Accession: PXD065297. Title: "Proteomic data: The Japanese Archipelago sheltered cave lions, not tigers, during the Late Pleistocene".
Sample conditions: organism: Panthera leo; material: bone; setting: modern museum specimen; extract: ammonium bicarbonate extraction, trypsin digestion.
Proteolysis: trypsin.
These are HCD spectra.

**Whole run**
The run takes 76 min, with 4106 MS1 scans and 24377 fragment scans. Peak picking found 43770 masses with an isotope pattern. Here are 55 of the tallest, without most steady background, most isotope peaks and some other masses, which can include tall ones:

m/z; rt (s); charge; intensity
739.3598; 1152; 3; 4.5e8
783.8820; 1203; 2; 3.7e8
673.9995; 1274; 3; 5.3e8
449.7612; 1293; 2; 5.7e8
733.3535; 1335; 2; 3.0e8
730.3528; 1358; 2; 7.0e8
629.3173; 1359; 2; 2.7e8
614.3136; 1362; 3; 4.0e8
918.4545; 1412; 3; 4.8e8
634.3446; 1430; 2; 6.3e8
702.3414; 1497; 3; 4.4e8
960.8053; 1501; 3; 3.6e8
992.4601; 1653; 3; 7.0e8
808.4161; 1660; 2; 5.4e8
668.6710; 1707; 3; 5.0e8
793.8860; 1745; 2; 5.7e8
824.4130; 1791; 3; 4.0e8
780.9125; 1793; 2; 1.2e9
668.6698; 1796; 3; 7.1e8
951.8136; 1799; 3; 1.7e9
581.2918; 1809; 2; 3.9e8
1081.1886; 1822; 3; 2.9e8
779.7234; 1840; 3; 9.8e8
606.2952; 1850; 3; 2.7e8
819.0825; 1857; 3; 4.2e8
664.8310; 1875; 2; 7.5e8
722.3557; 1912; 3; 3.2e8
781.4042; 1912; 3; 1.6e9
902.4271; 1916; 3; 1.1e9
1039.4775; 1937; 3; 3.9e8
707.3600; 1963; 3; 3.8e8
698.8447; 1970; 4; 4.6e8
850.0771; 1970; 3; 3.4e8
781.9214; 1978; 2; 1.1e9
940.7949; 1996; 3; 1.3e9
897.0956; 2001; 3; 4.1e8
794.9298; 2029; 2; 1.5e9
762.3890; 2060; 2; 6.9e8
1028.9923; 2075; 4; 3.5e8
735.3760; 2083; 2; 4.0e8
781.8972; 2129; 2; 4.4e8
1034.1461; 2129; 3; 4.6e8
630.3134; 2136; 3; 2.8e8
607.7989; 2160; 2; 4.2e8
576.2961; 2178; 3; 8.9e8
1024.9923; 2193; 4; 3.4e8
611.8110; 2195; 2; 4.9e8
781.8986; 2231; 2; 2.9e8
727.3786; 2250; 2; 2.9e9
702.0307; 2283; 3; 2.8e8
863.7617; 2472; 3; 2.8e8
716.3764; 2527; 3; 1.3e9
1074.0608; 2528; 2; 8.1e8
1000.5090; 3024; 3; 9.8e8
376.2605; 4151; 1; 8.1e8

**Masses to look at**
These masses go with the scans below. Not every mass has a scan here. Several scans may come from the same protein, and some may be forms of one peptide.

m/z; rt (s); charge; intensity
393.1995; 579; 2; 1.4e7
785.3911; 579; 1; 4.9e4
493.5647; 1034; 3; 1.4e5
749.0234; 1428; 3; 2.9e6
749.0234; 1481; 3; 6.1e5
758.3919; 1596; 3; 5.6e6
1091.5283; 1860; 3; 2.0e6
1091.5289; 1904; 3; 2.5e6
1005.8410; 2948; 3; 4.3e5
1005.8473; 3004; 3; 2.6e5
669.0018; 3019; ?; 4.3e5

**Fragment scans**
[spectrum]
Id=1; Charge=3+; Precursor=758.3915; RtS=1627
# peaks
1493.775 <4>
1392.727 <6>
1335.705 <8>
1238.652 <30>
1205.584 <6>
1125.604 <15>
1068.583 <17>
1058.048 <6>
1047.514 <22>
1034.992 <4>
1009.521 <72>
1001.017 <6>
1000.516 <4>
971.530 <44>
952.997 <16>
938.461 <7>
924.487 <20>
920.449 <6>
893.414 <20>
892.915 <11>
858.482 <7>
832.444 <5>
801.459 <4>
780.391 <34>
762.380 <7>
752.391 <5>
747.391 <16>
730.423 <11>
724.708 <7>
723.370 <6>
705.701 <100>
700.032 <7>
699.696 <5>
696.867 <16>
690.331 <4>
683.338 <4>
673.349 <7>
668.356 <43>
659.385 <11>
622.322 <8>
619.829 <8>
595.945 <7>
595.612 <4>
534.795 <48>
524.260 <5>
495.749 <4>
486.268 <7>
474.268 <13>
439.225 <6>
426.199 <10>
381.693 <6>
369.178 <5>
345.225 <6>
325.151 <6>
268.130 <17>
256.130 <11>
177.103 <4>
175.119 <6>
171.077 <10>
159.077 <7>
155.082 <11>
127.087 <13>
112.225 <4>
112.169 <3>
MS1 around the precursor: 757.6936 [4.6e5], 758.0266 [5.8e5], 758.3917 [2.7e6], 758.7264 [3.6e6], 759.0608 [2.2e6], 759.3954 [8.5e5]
Assignments: 127.087 is int GP-CO; 155.082 is int GP; 159.077 is b2; 171.077 is int P[+15.9949]G; 175.119 is y1; 256.130 is b3; 268.130 is int GPP[+15.9949]; 325.151 is int GPP[+15.9949]G; 345.225 is y3; 369.178 is b4; 426.199 is b5; 474.268 is y4; 486.268 is y10++; 534.795 is y11++; 619.829 is y13++; 659.385 is y6; 668.356 is y14++; 673.349 is y22+++; 696.867 is y15++; 705.701 is y23+++; 724.708 is y24+++; 730.423 is y7; 747.391 is y16++; 752.391 is precursor-H2O+++; 762.380 is b9-H2O; 780.391 is b9; 801.459 is y8; 832.444 is y18++; 858.482 is y9; 920.449 is b11-H2O; 924.487 is y20++; 938.461 is b11; 952.997 is y21++; 971.530 is y10; 1000.516 is y22-H2O++; 1001.017 is y22-NH3++; 1009.521 is y22++; 1058.048 is y23++; 1068.583 is y11; 1125.604 is y12; 1205.584 is b14; 1238.652 is y13; 1335.705 is y14; 1392.727 is y15; 1493.775 is y16
Match: TGPP[+15.9949]GPSGITGPP[+15.9949]GPP[+15.9949]GAAGKEGLR
ID confidence: fairly high
Runners-up: -

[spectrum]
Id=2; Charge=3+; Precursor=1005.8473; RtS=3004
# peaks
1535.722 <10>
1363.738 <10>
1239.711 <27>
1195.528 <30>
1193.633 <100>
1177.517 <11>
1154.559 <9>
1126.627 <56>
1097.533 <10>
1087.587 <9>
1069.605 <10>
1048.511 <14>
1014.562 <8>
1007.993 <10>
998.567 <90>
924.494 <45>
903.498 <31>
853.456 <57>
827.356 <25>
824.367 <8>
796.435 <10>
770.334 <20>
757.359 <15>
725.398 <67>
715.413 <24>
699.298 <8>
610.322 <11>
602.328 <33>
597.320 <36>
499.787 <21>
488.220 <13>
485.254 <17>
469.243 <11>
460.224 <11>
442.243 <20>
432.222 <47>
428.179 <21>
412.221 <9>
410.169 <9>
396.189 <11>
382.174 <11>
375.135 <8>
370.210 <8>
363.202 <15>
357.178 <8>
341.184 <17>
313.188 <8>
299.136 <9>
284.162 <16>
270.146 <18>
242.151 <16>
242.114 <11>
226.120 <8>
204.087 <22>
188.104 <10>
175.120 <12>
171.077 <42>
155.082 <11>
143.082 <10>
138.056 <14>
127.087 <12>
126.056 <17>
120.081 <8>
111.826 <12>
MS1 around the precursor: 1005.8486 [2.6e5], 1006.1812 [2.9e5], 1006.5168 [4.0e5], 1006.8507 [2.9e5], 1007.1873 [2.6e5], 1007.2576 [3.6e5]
Assignments: 127.087 is a2; 155.082 is b2; 175.120 is y1; 226.120 is int AGP; 242.114 is b3; 242.151 is int LGA; 284.162 is int P[+15.9949]GI; 299.136 is b4; 341.184 is int GLP[+15.9949]G; 410.169 is b5-H2O; 412.221 is int P[+15.9949]QGL; 428.179 is b5; 432.222 is y4; 499.787 is y10++; 602.328 is y6; 699.298 is b8; 715.413 is y7; 770.334 is b9; 827.356 is b10; 998.567 is y10; 1069.605 is y11; 1126.627 is y12; 1177.517 is b14-H2O; 1195.528 is b14; 1239.711 is y13
Match: GPSGEP[+15.9949]GTAGPP[+15.9949]GTP[+15.9949]GP[+15.9949]QGLLGAP[+15.9949]GILGLP[+15.9949]GSR
ID confidence: very low
Runners-up: -

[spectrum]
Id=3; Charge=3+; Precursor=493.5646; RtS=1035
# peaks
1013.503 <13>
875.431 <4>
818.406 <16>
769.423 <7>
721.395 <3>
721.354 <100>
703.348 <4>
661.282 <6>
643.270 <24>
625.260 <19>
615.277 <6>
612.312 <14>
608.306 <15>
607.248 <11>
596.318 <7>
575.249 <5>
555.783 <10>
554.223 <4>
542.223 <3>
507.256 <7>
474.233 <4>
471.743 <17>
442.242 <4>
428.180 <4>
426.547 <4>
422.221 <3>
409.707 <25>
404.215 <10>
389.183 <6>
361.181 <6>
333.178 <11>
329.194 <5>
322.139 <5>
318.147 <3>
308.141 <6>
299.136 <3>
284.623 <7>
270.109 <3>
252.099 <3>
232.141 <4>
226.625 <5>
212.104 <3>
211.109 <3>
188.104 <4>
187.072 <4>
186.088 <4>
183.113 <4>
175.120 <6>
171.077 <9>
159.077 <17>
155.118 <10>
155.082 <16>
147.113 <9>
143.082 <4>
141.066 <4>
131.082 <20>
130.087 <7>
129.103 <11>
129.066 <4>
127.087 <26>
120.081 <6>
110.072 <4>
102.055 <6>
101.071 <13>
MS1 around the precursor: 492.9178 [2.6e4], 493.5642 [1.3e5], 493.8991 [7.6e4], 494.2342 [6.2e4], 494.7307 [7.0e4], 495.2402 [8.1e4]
Assignments: 101.071 is int GA-CO; 102.055 is imm. E; 120.081 is imm. F; 127.087 is int GP-CO; 129.066 is int GA; 129.103 is y1-H2O; 130.087 is y1-NH3; 131.082 is a2; 141.066 is b2-H2O; 143.082 is int P[+15.9949]G-CO; 147.113 is y1; 155.082 is int GP; 159.077 is b2; 171.077 is int P[+15.9949]G; 183.113 is int PP[+15.9949]-CO; 187.072 is int GE; 211.109 is int PP[+15.9949]; 270.109 is b3-H2O; 318.147 is int P[+15.9949]GF; 333.178 is y3; 361.181 is y7++; 389.183 is int P[+15.9949]GFA; 404.215 is y4; 409.707 is y8++; 428.180 is b5-H2O; 575.249 is int P[+15.9949]GFAGE; 608.306 is y6; 643.270 is b8-H2O; 661.282 is b8; 703.348 is y7-H2O; 721.354 is y7; 818.406 is y8; 875.431 is y9
Match: TGETGASGPP[+15.9949]GFAGEK
ID confidence: fairly high
Runners-up: -

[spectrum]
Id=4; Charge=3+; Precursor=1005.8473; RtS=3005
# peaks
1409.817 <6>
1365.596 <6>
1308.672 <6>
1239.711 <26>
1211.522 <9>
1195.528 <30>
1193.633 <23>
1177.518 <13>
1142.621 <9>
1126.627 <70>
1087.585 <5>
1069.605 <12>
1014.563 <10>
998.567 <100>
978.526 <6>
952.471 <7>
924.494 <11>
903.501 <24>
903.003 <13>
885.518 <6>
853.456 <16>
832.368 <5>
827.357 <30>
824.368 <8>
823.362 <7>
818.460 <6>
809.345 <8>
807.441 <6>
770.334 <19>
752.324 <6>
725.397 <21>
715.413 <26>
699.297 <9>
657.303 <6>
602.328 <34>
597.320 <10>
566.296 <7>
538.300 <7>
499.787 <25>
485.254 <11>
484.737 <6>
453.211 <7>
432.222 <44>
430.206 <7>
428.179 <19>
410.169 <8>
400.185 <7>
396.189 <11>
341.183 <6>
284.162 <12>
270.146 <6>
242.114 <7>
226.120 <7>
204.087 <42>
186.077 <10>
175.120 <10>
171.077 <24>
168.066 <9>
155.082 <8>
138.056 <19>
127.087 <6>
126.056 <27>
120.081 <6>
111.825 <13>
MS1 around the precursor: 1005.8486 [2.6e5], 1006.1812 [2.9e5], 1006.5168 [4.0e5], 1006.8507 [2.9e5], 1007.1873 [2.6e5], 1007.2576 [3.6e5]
Assignments: 127.087 is a2; 155.082 is b2; 171.077 is int P[+15.9949]G; 175.120 is y1; 226.120 is int AGP; 242.114 is b3; 284.162 is int P[+15.9949]GI; 341.183 is int GLP[+15.9949]G; 400.185 is a5; 410.169 is b5-H2O; 428.179 is b5; 432.222 is y4; 499.787 is y10++; 602.328 is y6; 699.297 is b8; 715.413 is y7; 752.324 is b9-H2O; 770.334 is b9; 809.345 is b10-H2O; 827.357 is b10; 885.518 is y9; 998.567 is y10; 1069.605 is y11; 1126.627 is y12; 1177.518 is b14-H2O; 1195.528 is b14; 1239.711 is y13; 1365.596 is b16; 1409.817 is y15
Match: GPSGEP[+15.9949]GTAGPP[+15.9949]GTP[+15.9949]GP[+15.9949]QGLLGAP[+15.9949]GILGLP[+15.9949]GSR
ID confidence: low
Runners-up: GPSGEP[+15.9949]GTAGP[+15.9949]P[+15.9949]GTP[+15.9949]GPQGLLGAP[+15.9949]GILGLP[+15.9949]GSR (very low); GPSGEP[+15.9949]GTAGP[+15.9949]P[+15.9949]GTPGP[+15.9949]QGLLGAP[+15.9949]GILGLP[+15.9949]GSR (very low)
The site of the modification is ambiguous.

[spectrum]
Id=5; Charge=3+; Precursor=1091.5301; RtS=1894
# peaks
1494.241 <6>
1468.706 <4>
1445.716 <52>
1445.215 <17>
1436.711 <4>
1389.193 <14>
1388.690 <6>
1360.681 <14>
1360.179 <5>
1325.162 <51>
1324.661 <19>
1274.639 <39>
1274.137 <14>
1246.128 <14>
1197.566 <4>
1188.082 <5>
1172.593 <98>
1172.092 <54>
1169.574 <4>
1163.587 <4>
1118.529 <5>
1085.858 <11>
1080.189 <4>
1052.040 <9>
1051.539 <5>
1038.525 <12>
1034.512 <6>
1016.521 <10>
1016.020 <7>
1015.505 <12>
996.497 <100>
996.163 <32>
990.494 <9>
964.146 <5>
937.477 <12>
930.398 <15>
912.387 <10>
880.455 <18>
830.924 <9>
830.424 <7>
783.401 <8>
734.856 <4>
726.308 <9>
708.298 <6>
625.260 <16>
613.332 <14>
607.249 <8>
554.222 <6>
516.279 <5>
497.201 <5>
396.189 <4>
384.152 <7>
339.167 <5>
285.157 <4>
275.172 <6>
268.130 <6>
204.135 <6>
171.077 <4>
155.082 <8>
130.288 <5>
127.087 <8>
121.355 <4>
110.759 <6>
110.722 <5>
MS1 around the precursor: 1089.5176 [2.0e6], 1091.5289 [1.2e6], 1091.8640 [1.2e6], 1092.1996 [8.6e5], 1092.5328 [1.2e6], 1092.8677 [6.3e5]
Assignments: 204.135 is y2; 268.130 is int GPP[+15.9949]; 275.172 is y3; 339.167 is int PP[+15.9949]GA; 384.152 is b5; 497.201 is b6; 516.279 is y6; 554.222 is b7; 607.249 is b8-H2O; 613.332 is y7; 625.260 is b8; 708.298 is b9-H2O; 726.308 is b9; 783.401 is y9; 830.424 is y19++; 830.924 is y19++ M+1; 880.455 is y10; 912.387 is b11-H2O; 930.398 is b11; 937.477 is y11; 1016.020 is y23++; 1016.521 is y23++ M+1; 1038.525 is y12; 1051.539 is y24++; 1052.040 is y24++ M+1; 1085.858 is precursor-NH3+++; 1163.587 is y27-NH3++; 1172.092 is y27++; 1172.593 is y27++ M+1; 1274.137 is y29++; 1274.639 is y29++ M+1; 1324.661 is y30++; 1325.162 is y30++ M+1; 1360.179 is y31++; 1360.681 is y31++ M+1; 1388.690 is y32++; 1389.193 is y32++ M+1; 1436.711 is y33-NH3++; 1445.215 is y33++; 1445.716 is y33++ M+1
Match: GDGGPP[+15.9949]GATGFP[+15.9949]GAAGRTGPP[+15.9949]GPSGITGPP[+15.9949]GPP[+15.9949]GAAGK
ID confidence: very low
Runners-up: -

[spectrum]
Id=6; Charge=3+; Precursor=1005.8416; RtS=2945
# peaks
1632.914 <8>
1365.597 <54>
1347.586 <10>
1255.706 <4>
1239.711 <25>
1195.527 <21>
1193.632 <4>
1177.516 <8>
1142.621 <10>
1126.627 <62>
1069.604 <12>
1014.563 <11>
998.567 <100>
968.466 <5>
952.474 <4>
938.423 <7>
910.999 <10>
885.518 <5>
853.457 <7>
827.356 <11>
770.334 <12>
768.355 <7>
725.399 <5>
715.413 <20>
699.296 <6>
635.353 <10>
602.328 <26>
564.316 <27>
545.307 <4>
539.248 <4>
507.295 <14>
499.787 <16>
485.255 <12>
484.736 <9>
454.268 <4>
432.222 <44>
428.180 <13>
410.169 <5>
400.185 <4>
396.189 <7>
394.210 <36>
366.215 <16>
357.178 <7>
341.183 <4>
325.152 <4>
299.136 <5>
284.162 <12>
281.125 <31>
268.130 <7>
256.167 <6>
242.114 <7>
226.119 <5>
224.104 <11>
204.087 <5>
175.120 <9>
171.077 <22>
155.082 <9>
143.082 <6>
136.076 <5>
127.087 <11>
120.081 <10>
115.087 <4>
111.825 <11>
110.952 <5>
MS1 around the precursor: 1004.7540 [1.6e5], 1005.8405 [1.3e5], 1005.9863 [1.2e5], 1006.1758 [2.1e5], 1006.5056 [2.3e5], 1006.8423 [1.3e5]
Assignments: 127.087 is a2; 143.082 is int P[+15.9949]G-CO; 155.082 is b2; 171.077 is int P[+15.9949]G; 175.120 is y1; 224.104 is b3-H2O; 226.119 is int AGP; 242.114 is b3; 268.130 is int GPP[+15.9949]; 281.125 is b4-H2O; 284.162 is int P[+15.9949]GI; 299.136 is b4; 325.152 is int GPP[+15.9949]G; 341.183 is int GLP[+15.9949]G; 400.185 is a5; 410.169 is b5-H2O; 428.180 is b5; 432.222 is y4; 454.268 is int P[+15.9949]GILG; 499.787 is y10++; 539.248 is int PP[+15.9949]GTP[+15.9949]G; 545.307 is y5; 602.328 is y6; 699.296 is b8; 715.413 is y7; 770.334 is b9; 827.356 is b10; 885.518 is y9; 910.999 is y19++; 998.567 is y10; 1069.604 is y11; 1126.627 is y12; 1177.516 is b14-H2O; 1195.527 is b14; 1239.711 is y13; 1347.586 is b16-H2O; 1365.597 is b16; 1632.914 is y17-H2O
Match: GPSGEP[+15.9949]GTAGPP[+15.9949]GTP[+15.9949]GP[+15.9949]QGLLGAP[+15.9949]GILGLP[+15.9949]GSR
ID confidence: medium
Runners-up: -

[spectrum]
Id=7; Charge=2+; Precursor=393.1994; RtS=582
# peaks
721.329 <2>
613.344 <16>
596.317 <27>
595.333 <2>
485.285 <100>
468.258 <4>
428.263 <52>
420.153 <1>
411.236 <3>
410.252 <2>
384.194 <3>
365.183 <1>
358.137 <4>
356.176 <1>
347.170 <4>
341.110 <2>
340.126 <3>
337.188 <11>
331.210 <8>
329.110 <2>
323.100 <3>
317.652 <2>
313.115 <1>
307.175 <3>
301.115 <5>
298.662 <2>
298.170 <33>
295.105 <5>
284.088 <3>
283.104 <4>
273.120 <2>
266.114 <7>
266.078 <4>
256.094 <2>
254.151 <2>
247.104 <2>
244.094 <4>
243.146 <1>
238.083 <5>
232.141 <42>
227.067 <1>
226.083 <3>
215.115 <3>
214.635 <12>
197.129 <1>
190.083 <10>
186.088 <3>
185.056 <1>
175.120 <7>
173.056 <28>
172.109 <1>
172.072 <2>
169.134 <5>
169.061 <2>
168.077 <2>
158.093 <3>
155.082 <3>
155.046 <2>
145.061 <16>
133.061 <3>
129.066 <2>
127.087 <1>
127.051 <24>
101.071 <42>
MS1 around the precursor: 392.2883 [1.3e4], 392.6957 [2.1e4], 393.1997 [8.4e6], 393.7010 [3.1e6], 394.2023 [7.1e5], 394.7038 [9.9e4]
Assignments: 101.071 is imm. Q; 127.087 is int GP-CO; 145.061 is a2; 155.046 is b2-H2O; 155.082 is int GP; 158.093 is y1-NH3; 169.134 is int PV-CO; 173.056 is b2; 175.120 is y1; 186.088 is int QG; 197.129 is int PV; 214.635 is y4++; 215.115 is y2-NH3; 232.141 is y2; 243.146 is y5++; 244.094 is int DQ; 254.151 is int GPV; 273.120 is a3; 283.104 is b3-H2O; 284.088 is b3-NH3; 298.662 is y6-NH3++; 301.115 is b3; 307.175 is y6++; 331.210 is y3; 340.126 is b4-H2O; 341.110 is b4-NH3; 356.176 is y7-NH3++; 358.137 is b4; 384.194 is precursor-H2O++; 410.252 is y4-H2O; 411.236 is y4-NH3; 428.263 is y4; 468.258 is y5-NH3; 485.285 is y5; 596.317 is y6-NH3; 613.344 is y6
Match: GDQGPVGR
ID confidence: high
Runners-up: -

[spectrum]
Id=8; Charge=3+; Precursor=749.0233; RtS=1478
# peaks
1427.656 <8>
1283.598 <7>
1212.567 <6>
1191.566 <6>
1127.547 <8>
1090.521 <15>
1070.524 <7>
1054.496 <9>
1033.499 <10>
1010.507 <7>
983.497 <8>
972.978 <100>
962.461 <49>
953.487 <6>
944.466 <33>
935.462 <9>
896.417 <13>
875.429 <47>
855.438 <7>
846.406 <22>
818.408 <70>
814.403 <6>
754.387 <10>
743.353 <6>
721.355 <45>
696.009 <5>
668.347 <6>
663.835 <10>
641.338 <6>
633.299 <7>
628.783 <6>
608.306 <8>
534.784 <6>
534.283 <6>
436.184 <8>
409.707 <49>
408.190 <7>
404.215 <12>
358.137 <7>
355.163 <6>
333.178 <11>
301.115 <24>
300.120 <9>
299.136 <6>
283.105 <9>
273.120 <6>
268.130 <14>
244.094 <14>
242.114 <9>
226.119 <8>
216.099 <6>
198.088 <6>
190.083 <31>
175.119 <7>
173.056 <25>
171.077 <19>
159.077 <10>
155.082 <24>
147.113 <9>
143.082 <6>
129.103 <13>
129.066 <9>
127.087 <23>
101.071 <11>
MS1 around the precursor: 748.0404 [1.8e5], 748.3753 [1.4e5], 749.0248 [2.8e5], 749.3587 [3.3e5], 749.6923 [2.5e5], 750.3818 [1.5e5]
Compared with scan 3, this peptide measures about 766.38 Da heavier. Shared peaks include scan 3's y1, y3, y4, y6, y7, y8, y8++ and y9. Moved by the same mass: scan 3's b8 to 1427.656 (b16 here).
Assignments: 101.071 is imm. Q; 127.087 is int GP-CO; 129.066 is int GA; 129.103 is y1-H2O; 143.082 is int P[+15.9949]G-CO; 147.113 is y1; 155.082 is int GP; 159.077 is int TG; 171.077 is int P[+15.9949]G; 173.056 is b2; 198.088 is int GAS-H2O; 216.099 is int GAS; 242.114 is int SGP; 244.094 is int DQ; 268.130 is int GPP[+15.9949]; 273.120 is a3; 283.105 is b3-H2O; 301.115 is b3; 333.178 is y3; 355.163 is int SGPP[+15.9949]; 358.137 is b4; 404.215 is y4; 409.707 is y8++; 608.306 is y6; 633.299 is b14-H2O++; 721.355 is y7; 743.353 is precursor-NH3+++; 818.408 is y8; 846.406 is y18++; 875.429 is y9; 935.462 is y20-H2O++; 944.466 is y20++; 962.461 is y10; 972.978 is y21++; 1033.499 is y11; 1054.496 is b11; 1090.521 is y12; 1191.566 is y13; 1212.567 is b13; 1283.598 is b14; 1427.656 is b16
Match: GDQGPVGRTGETGASGPP[+15.9949]GFAGEK
ID confidence: fairly high
Runners-up: -

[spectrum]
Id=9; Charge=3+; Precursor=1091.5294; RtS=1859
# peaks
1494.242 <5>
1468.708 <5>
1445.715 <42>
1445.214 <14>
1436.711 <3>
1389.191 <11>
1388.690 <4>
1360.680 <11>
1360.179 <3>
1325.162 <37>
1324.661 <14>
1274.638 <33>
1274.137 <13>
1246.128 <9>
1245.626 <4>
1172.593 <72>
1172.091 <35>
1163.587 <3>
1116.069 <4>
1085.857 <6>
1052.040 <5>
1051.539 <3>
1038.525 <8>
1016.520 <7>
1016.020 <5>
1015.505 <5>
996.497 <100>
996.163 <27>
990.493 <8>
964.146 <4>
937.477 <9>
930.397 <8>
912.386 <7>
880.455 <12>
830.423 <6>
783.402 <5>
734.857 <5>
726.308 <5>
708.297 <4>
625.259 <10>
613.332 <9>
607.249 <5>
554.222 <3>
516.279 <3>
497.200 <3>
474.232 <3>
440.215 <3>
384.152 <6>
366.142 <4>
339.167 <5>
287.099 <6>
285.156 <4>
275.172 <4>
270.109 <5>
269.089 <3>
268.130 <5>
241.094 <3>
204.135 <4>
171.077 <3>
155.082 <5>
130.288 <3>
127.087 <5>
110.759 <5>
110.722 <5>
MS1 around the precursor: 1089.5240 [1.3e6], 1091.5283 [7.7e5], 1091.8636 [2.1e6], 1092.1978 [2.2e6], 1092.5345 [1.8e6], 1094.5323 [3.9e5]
Assignments: 204.135 is y2; 268.130 is int GPP[+15.9949]; 269.089 is b4-H2O; 275.172 is y3; 287.099 is b4; 339.167 is int PP[+15.9949]GA; 366.142 is b5-H2O; 384.152 is b5; 440.215 is int PP[+15.9949]GAT; 497.200 is b6; 516.279 is y6; 554.222 is b7; 607.249 is b8-H2O; 613.332 is y7; 625.259 is b8; 708.297 is b9-H2O; 726.308 is b9; 783.402 is y9; 830.423 is y19++; 880.455 is y10; 912.386 is b11-H2O; 930.397 is b11; 937.477 is y11; 1016.020 is y23++; 1016.520 is y23++ M+1; 1038.525 is y12; 1051.539 is y24++; 1052.040 is y24++ M+1; 1085.857 is precursor-NH3+++; 1163.587 is y27-NH3++; 1172.091 is y27++; 1172.593 is y27++ M+1; 1245.626 is y28++; 1246.128 is y28++ M+1; 1274.137 is y29++; 1274.638 is y29++ M+1; 1324.661 is y30++; 1325.162 is y30++ M+1; 1360.179 is y31++; 1388.690 is y32++; 1389.191 is y32++ M+1; 1436.711 is y33-NH3++; 1445.214 is y33++; 1445.715 is y33++ M+1
Match: GDGGPP[+15.9949]GATGFP[+15.9949]GAAGRTGPP[+15.9949]GPSGITGPP[+15.9949]GPP[+15.9949]GAAGK
ID confidence: medium
Runners-up: -

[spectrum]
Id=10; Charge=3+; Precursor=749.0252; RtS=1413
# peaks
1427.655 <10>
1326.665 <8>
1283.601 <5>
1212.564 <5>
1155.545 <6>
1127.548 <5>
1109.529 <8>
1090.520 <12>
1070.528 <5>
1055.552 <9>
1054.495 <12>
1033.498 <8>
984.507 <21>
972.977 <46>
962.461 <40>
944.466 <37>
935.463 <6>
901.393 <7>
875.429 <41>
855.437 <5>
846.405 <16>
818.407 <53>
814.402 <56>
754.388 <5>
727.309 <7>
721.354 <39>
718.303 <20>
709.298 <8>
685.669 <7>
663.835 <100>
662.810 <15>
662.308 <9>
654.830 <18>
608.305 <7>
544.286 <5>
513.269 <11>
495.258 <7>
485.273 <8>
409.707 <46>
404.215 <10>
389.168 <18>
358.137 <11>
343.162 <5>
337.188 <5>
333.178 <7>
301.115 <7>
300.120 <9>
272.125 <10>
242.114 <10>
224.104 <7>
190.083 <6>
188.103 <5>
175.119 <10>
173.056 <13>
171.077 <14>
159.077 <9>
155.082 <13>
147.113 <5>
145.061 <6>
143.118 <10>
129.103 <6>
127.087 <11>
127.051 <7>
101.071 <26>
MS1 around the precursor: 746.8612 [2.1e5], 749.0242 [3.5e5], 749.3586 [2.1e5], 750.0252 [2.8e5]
The same precursor as scan 8. Shared peaks include scan 8's y8++, y9, y10, y11, y12, y18++, y20++ and y21++.
Assignments: 101.071 is imm. Q; 127.087 is int GP-CO; 129.103 is y1-H2O; 145.061 is a2; 147.113 is y1; 155.082 is int GP; 159.077 is int TG; 171.077 is int P[+15.9949]G; 173.056 is b2; 224.104 is int SGP-H2O; 242.114 is int SGP; 301.115 is b3; 333.178 is y3; 358.137 is b4; 389.168 is int TGET; 404.215 is y4; 409.707 is y8++; 608.305 is y6; 721.354 is y7; 818.407 is y8; 846.405 is y18++; 875.429 is y9; 935.463 is y20-H2O++; 944.466 is y20++; 962.461 is y10; 972.977 is y21++; 1033.498 is y11; 1054.495 is b11; 1090.520 is y12; 1127.548 is a12; 1155.545 is b12; 1212.564 is b13; 1283.601 is b14; 1427.655 is b16
Match: GDQGPVGRTGETGASGPP[+15.9949]GFAGEK
ID confidence: fairly high
Runners-up: -

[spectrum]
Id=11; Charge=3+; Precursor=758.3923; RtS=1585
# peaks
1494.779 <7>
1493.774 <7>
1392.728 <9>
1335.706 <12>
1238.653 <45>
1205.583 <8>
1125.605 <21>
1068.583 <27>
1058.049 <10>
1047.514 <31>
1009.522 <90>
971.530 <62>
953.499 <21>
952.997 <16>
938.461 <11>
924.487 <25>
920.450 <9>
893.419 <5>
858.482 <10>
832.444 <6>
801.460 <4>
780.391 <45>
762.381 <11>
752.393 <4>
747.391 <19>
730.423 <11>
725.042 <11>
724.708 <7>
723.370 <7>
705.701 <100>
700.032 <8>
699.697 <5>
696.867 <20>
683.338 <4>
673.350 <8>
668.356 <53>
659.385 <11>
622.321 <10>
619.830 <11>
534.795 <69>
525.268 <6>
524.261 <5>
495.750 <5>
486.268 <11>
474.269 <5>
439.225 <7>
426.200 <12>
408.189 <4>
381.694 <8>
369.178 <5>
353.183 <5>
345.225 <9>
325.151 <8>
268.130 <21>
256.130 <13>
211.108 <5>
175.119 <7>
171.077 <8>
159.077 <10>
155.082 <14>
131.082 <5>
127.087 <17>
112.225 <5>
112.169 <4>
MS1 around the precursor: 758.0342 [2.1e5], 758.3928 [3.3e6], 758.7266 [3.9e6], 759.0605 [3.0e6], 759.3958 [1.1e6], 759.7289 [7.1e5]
The same precursor as scan 1. The peaks in common include scan 1's y18++, y20++, y21++, y22++, y22+++, y23++, y23+++ and y24+++.
Assignments: 127.087 is int GP-CO; 131.082 is a2; 155.082 is int GP; 159.077 is b2; 171.077 is int P[+15.9949]G; 175.119 is y1; 211.108 is int PP[+15.9949]; 256.130 is b3; 268.130 is int GPP[+15.9949]; 325.151 is int GPP[+15.9949]G; 345.225 is y3; 369.178 is b4; 408.189 is b5-H2O; 426.200 is b5; 474.269 is y4; 486.268 is y10++; 525.268 is int P[+15.9949]GPSGI; 534.795 is y11++; 619.830 is y13++; 659.385 is y6; 668.356 is y14++; 673.350 is y22+++; 696.867 is y15++; 705.701 is y23+++; 724.708 is y24+++; 725.042 is y24+++ M+1; 730.423 is y7; 747.391 is y16++; 752.393 is precursor-H2O+++; 762.381 is b9-H2O; 780.391 is b9; 801.460 is y8; 832.444 is y18++; 858.482 is y9; 920.450 is b11-H2O; 924.487 is y20++; 938.461 is b11; 952.997 is y21++; 953.499 is y21++ M+1; 971.530 is y10; 1009.522 is y22++; 1058.049 is y23++; 1068.583 is y11; 1125.605 is y12; 1205.583 is b14; 1238.653 is y13; 1335.706 is y14; 1392.728 is y15; 1493.774 is y16; 1494.779 is y16 M+1
Match: TGPP[+15.9949]GPSGITGPP[+15.9949]GPP[+15.9949]GAAGKEGLR
ID confidence: fairly high
Runners-up: -

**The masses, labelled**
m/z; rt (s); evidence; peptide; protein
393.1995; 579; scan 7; GDQGPVGR; COL1A2
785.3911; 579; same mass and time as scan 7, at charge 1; GDQGPVGR; COL1A2
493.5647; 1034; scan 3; TGETGASGPP[+15.9949]GFAGEK; COL1A2
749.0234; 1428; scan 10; GDQGPVGRTGETGASGPP[+15.9949]GFAGEK; COL1A2
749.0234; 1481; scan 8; GDQGPVGRTGETGASGPP[+15.9949]GFAGEK; COL1A2
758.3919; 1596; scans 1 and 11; TGPP[+15.9949]GPSGITGPP[+15.9949]GPP[+15.9949]GAAGKEGLR; COL1A2
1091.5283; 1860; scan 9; GDGGPP[+15.9949]GATGFP[+15.9949]GAAGRTGPP[+15.9949]GPSGITGPP[+15.9949]GPP[+15.9949]GAAGK (uncertain); COL1A2, if the peptide is right
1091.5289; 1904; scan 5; GDGGPP[+15.9949]GATGFP[+15.9949]GAAGRTGPP[+15.9949]GPSGITGPP[+15.9949]GPP[+15.9949]GAAGK (only a guess); COL1A2, if the peptide is right
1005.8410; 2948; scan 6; GPSGEP[+15.9949]GTAGPP[+15.9949]GTP[+15.9949]GP[+15.9949]QGLLGAP[+15.9949]GILGLP[+15.9949]GSR (uncertain); COL1A2, if the peptide is right
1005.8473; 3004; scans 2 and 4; GPSGEP[+15.9949]GTAGPP[+15.9949]GTP[+15.9949]GP[+15.9949]QGLLGAP[+15.9949]GILGLP[+15.9949]GSR (only a guess); COL1A2, if the peptide is right
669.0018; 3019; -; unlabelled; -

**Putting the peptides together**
- Scans 1, 3, 7, 8, 10 and 11: 4 peptides of Collagen type I alpha 2 chain (COL1A2, A0A8C8XMR9, Panthera leo). These scans cover residues 796-820 and 824-847 of its 1367 residues. Scans 2, 4, 5, 6 and 9 may belong here too.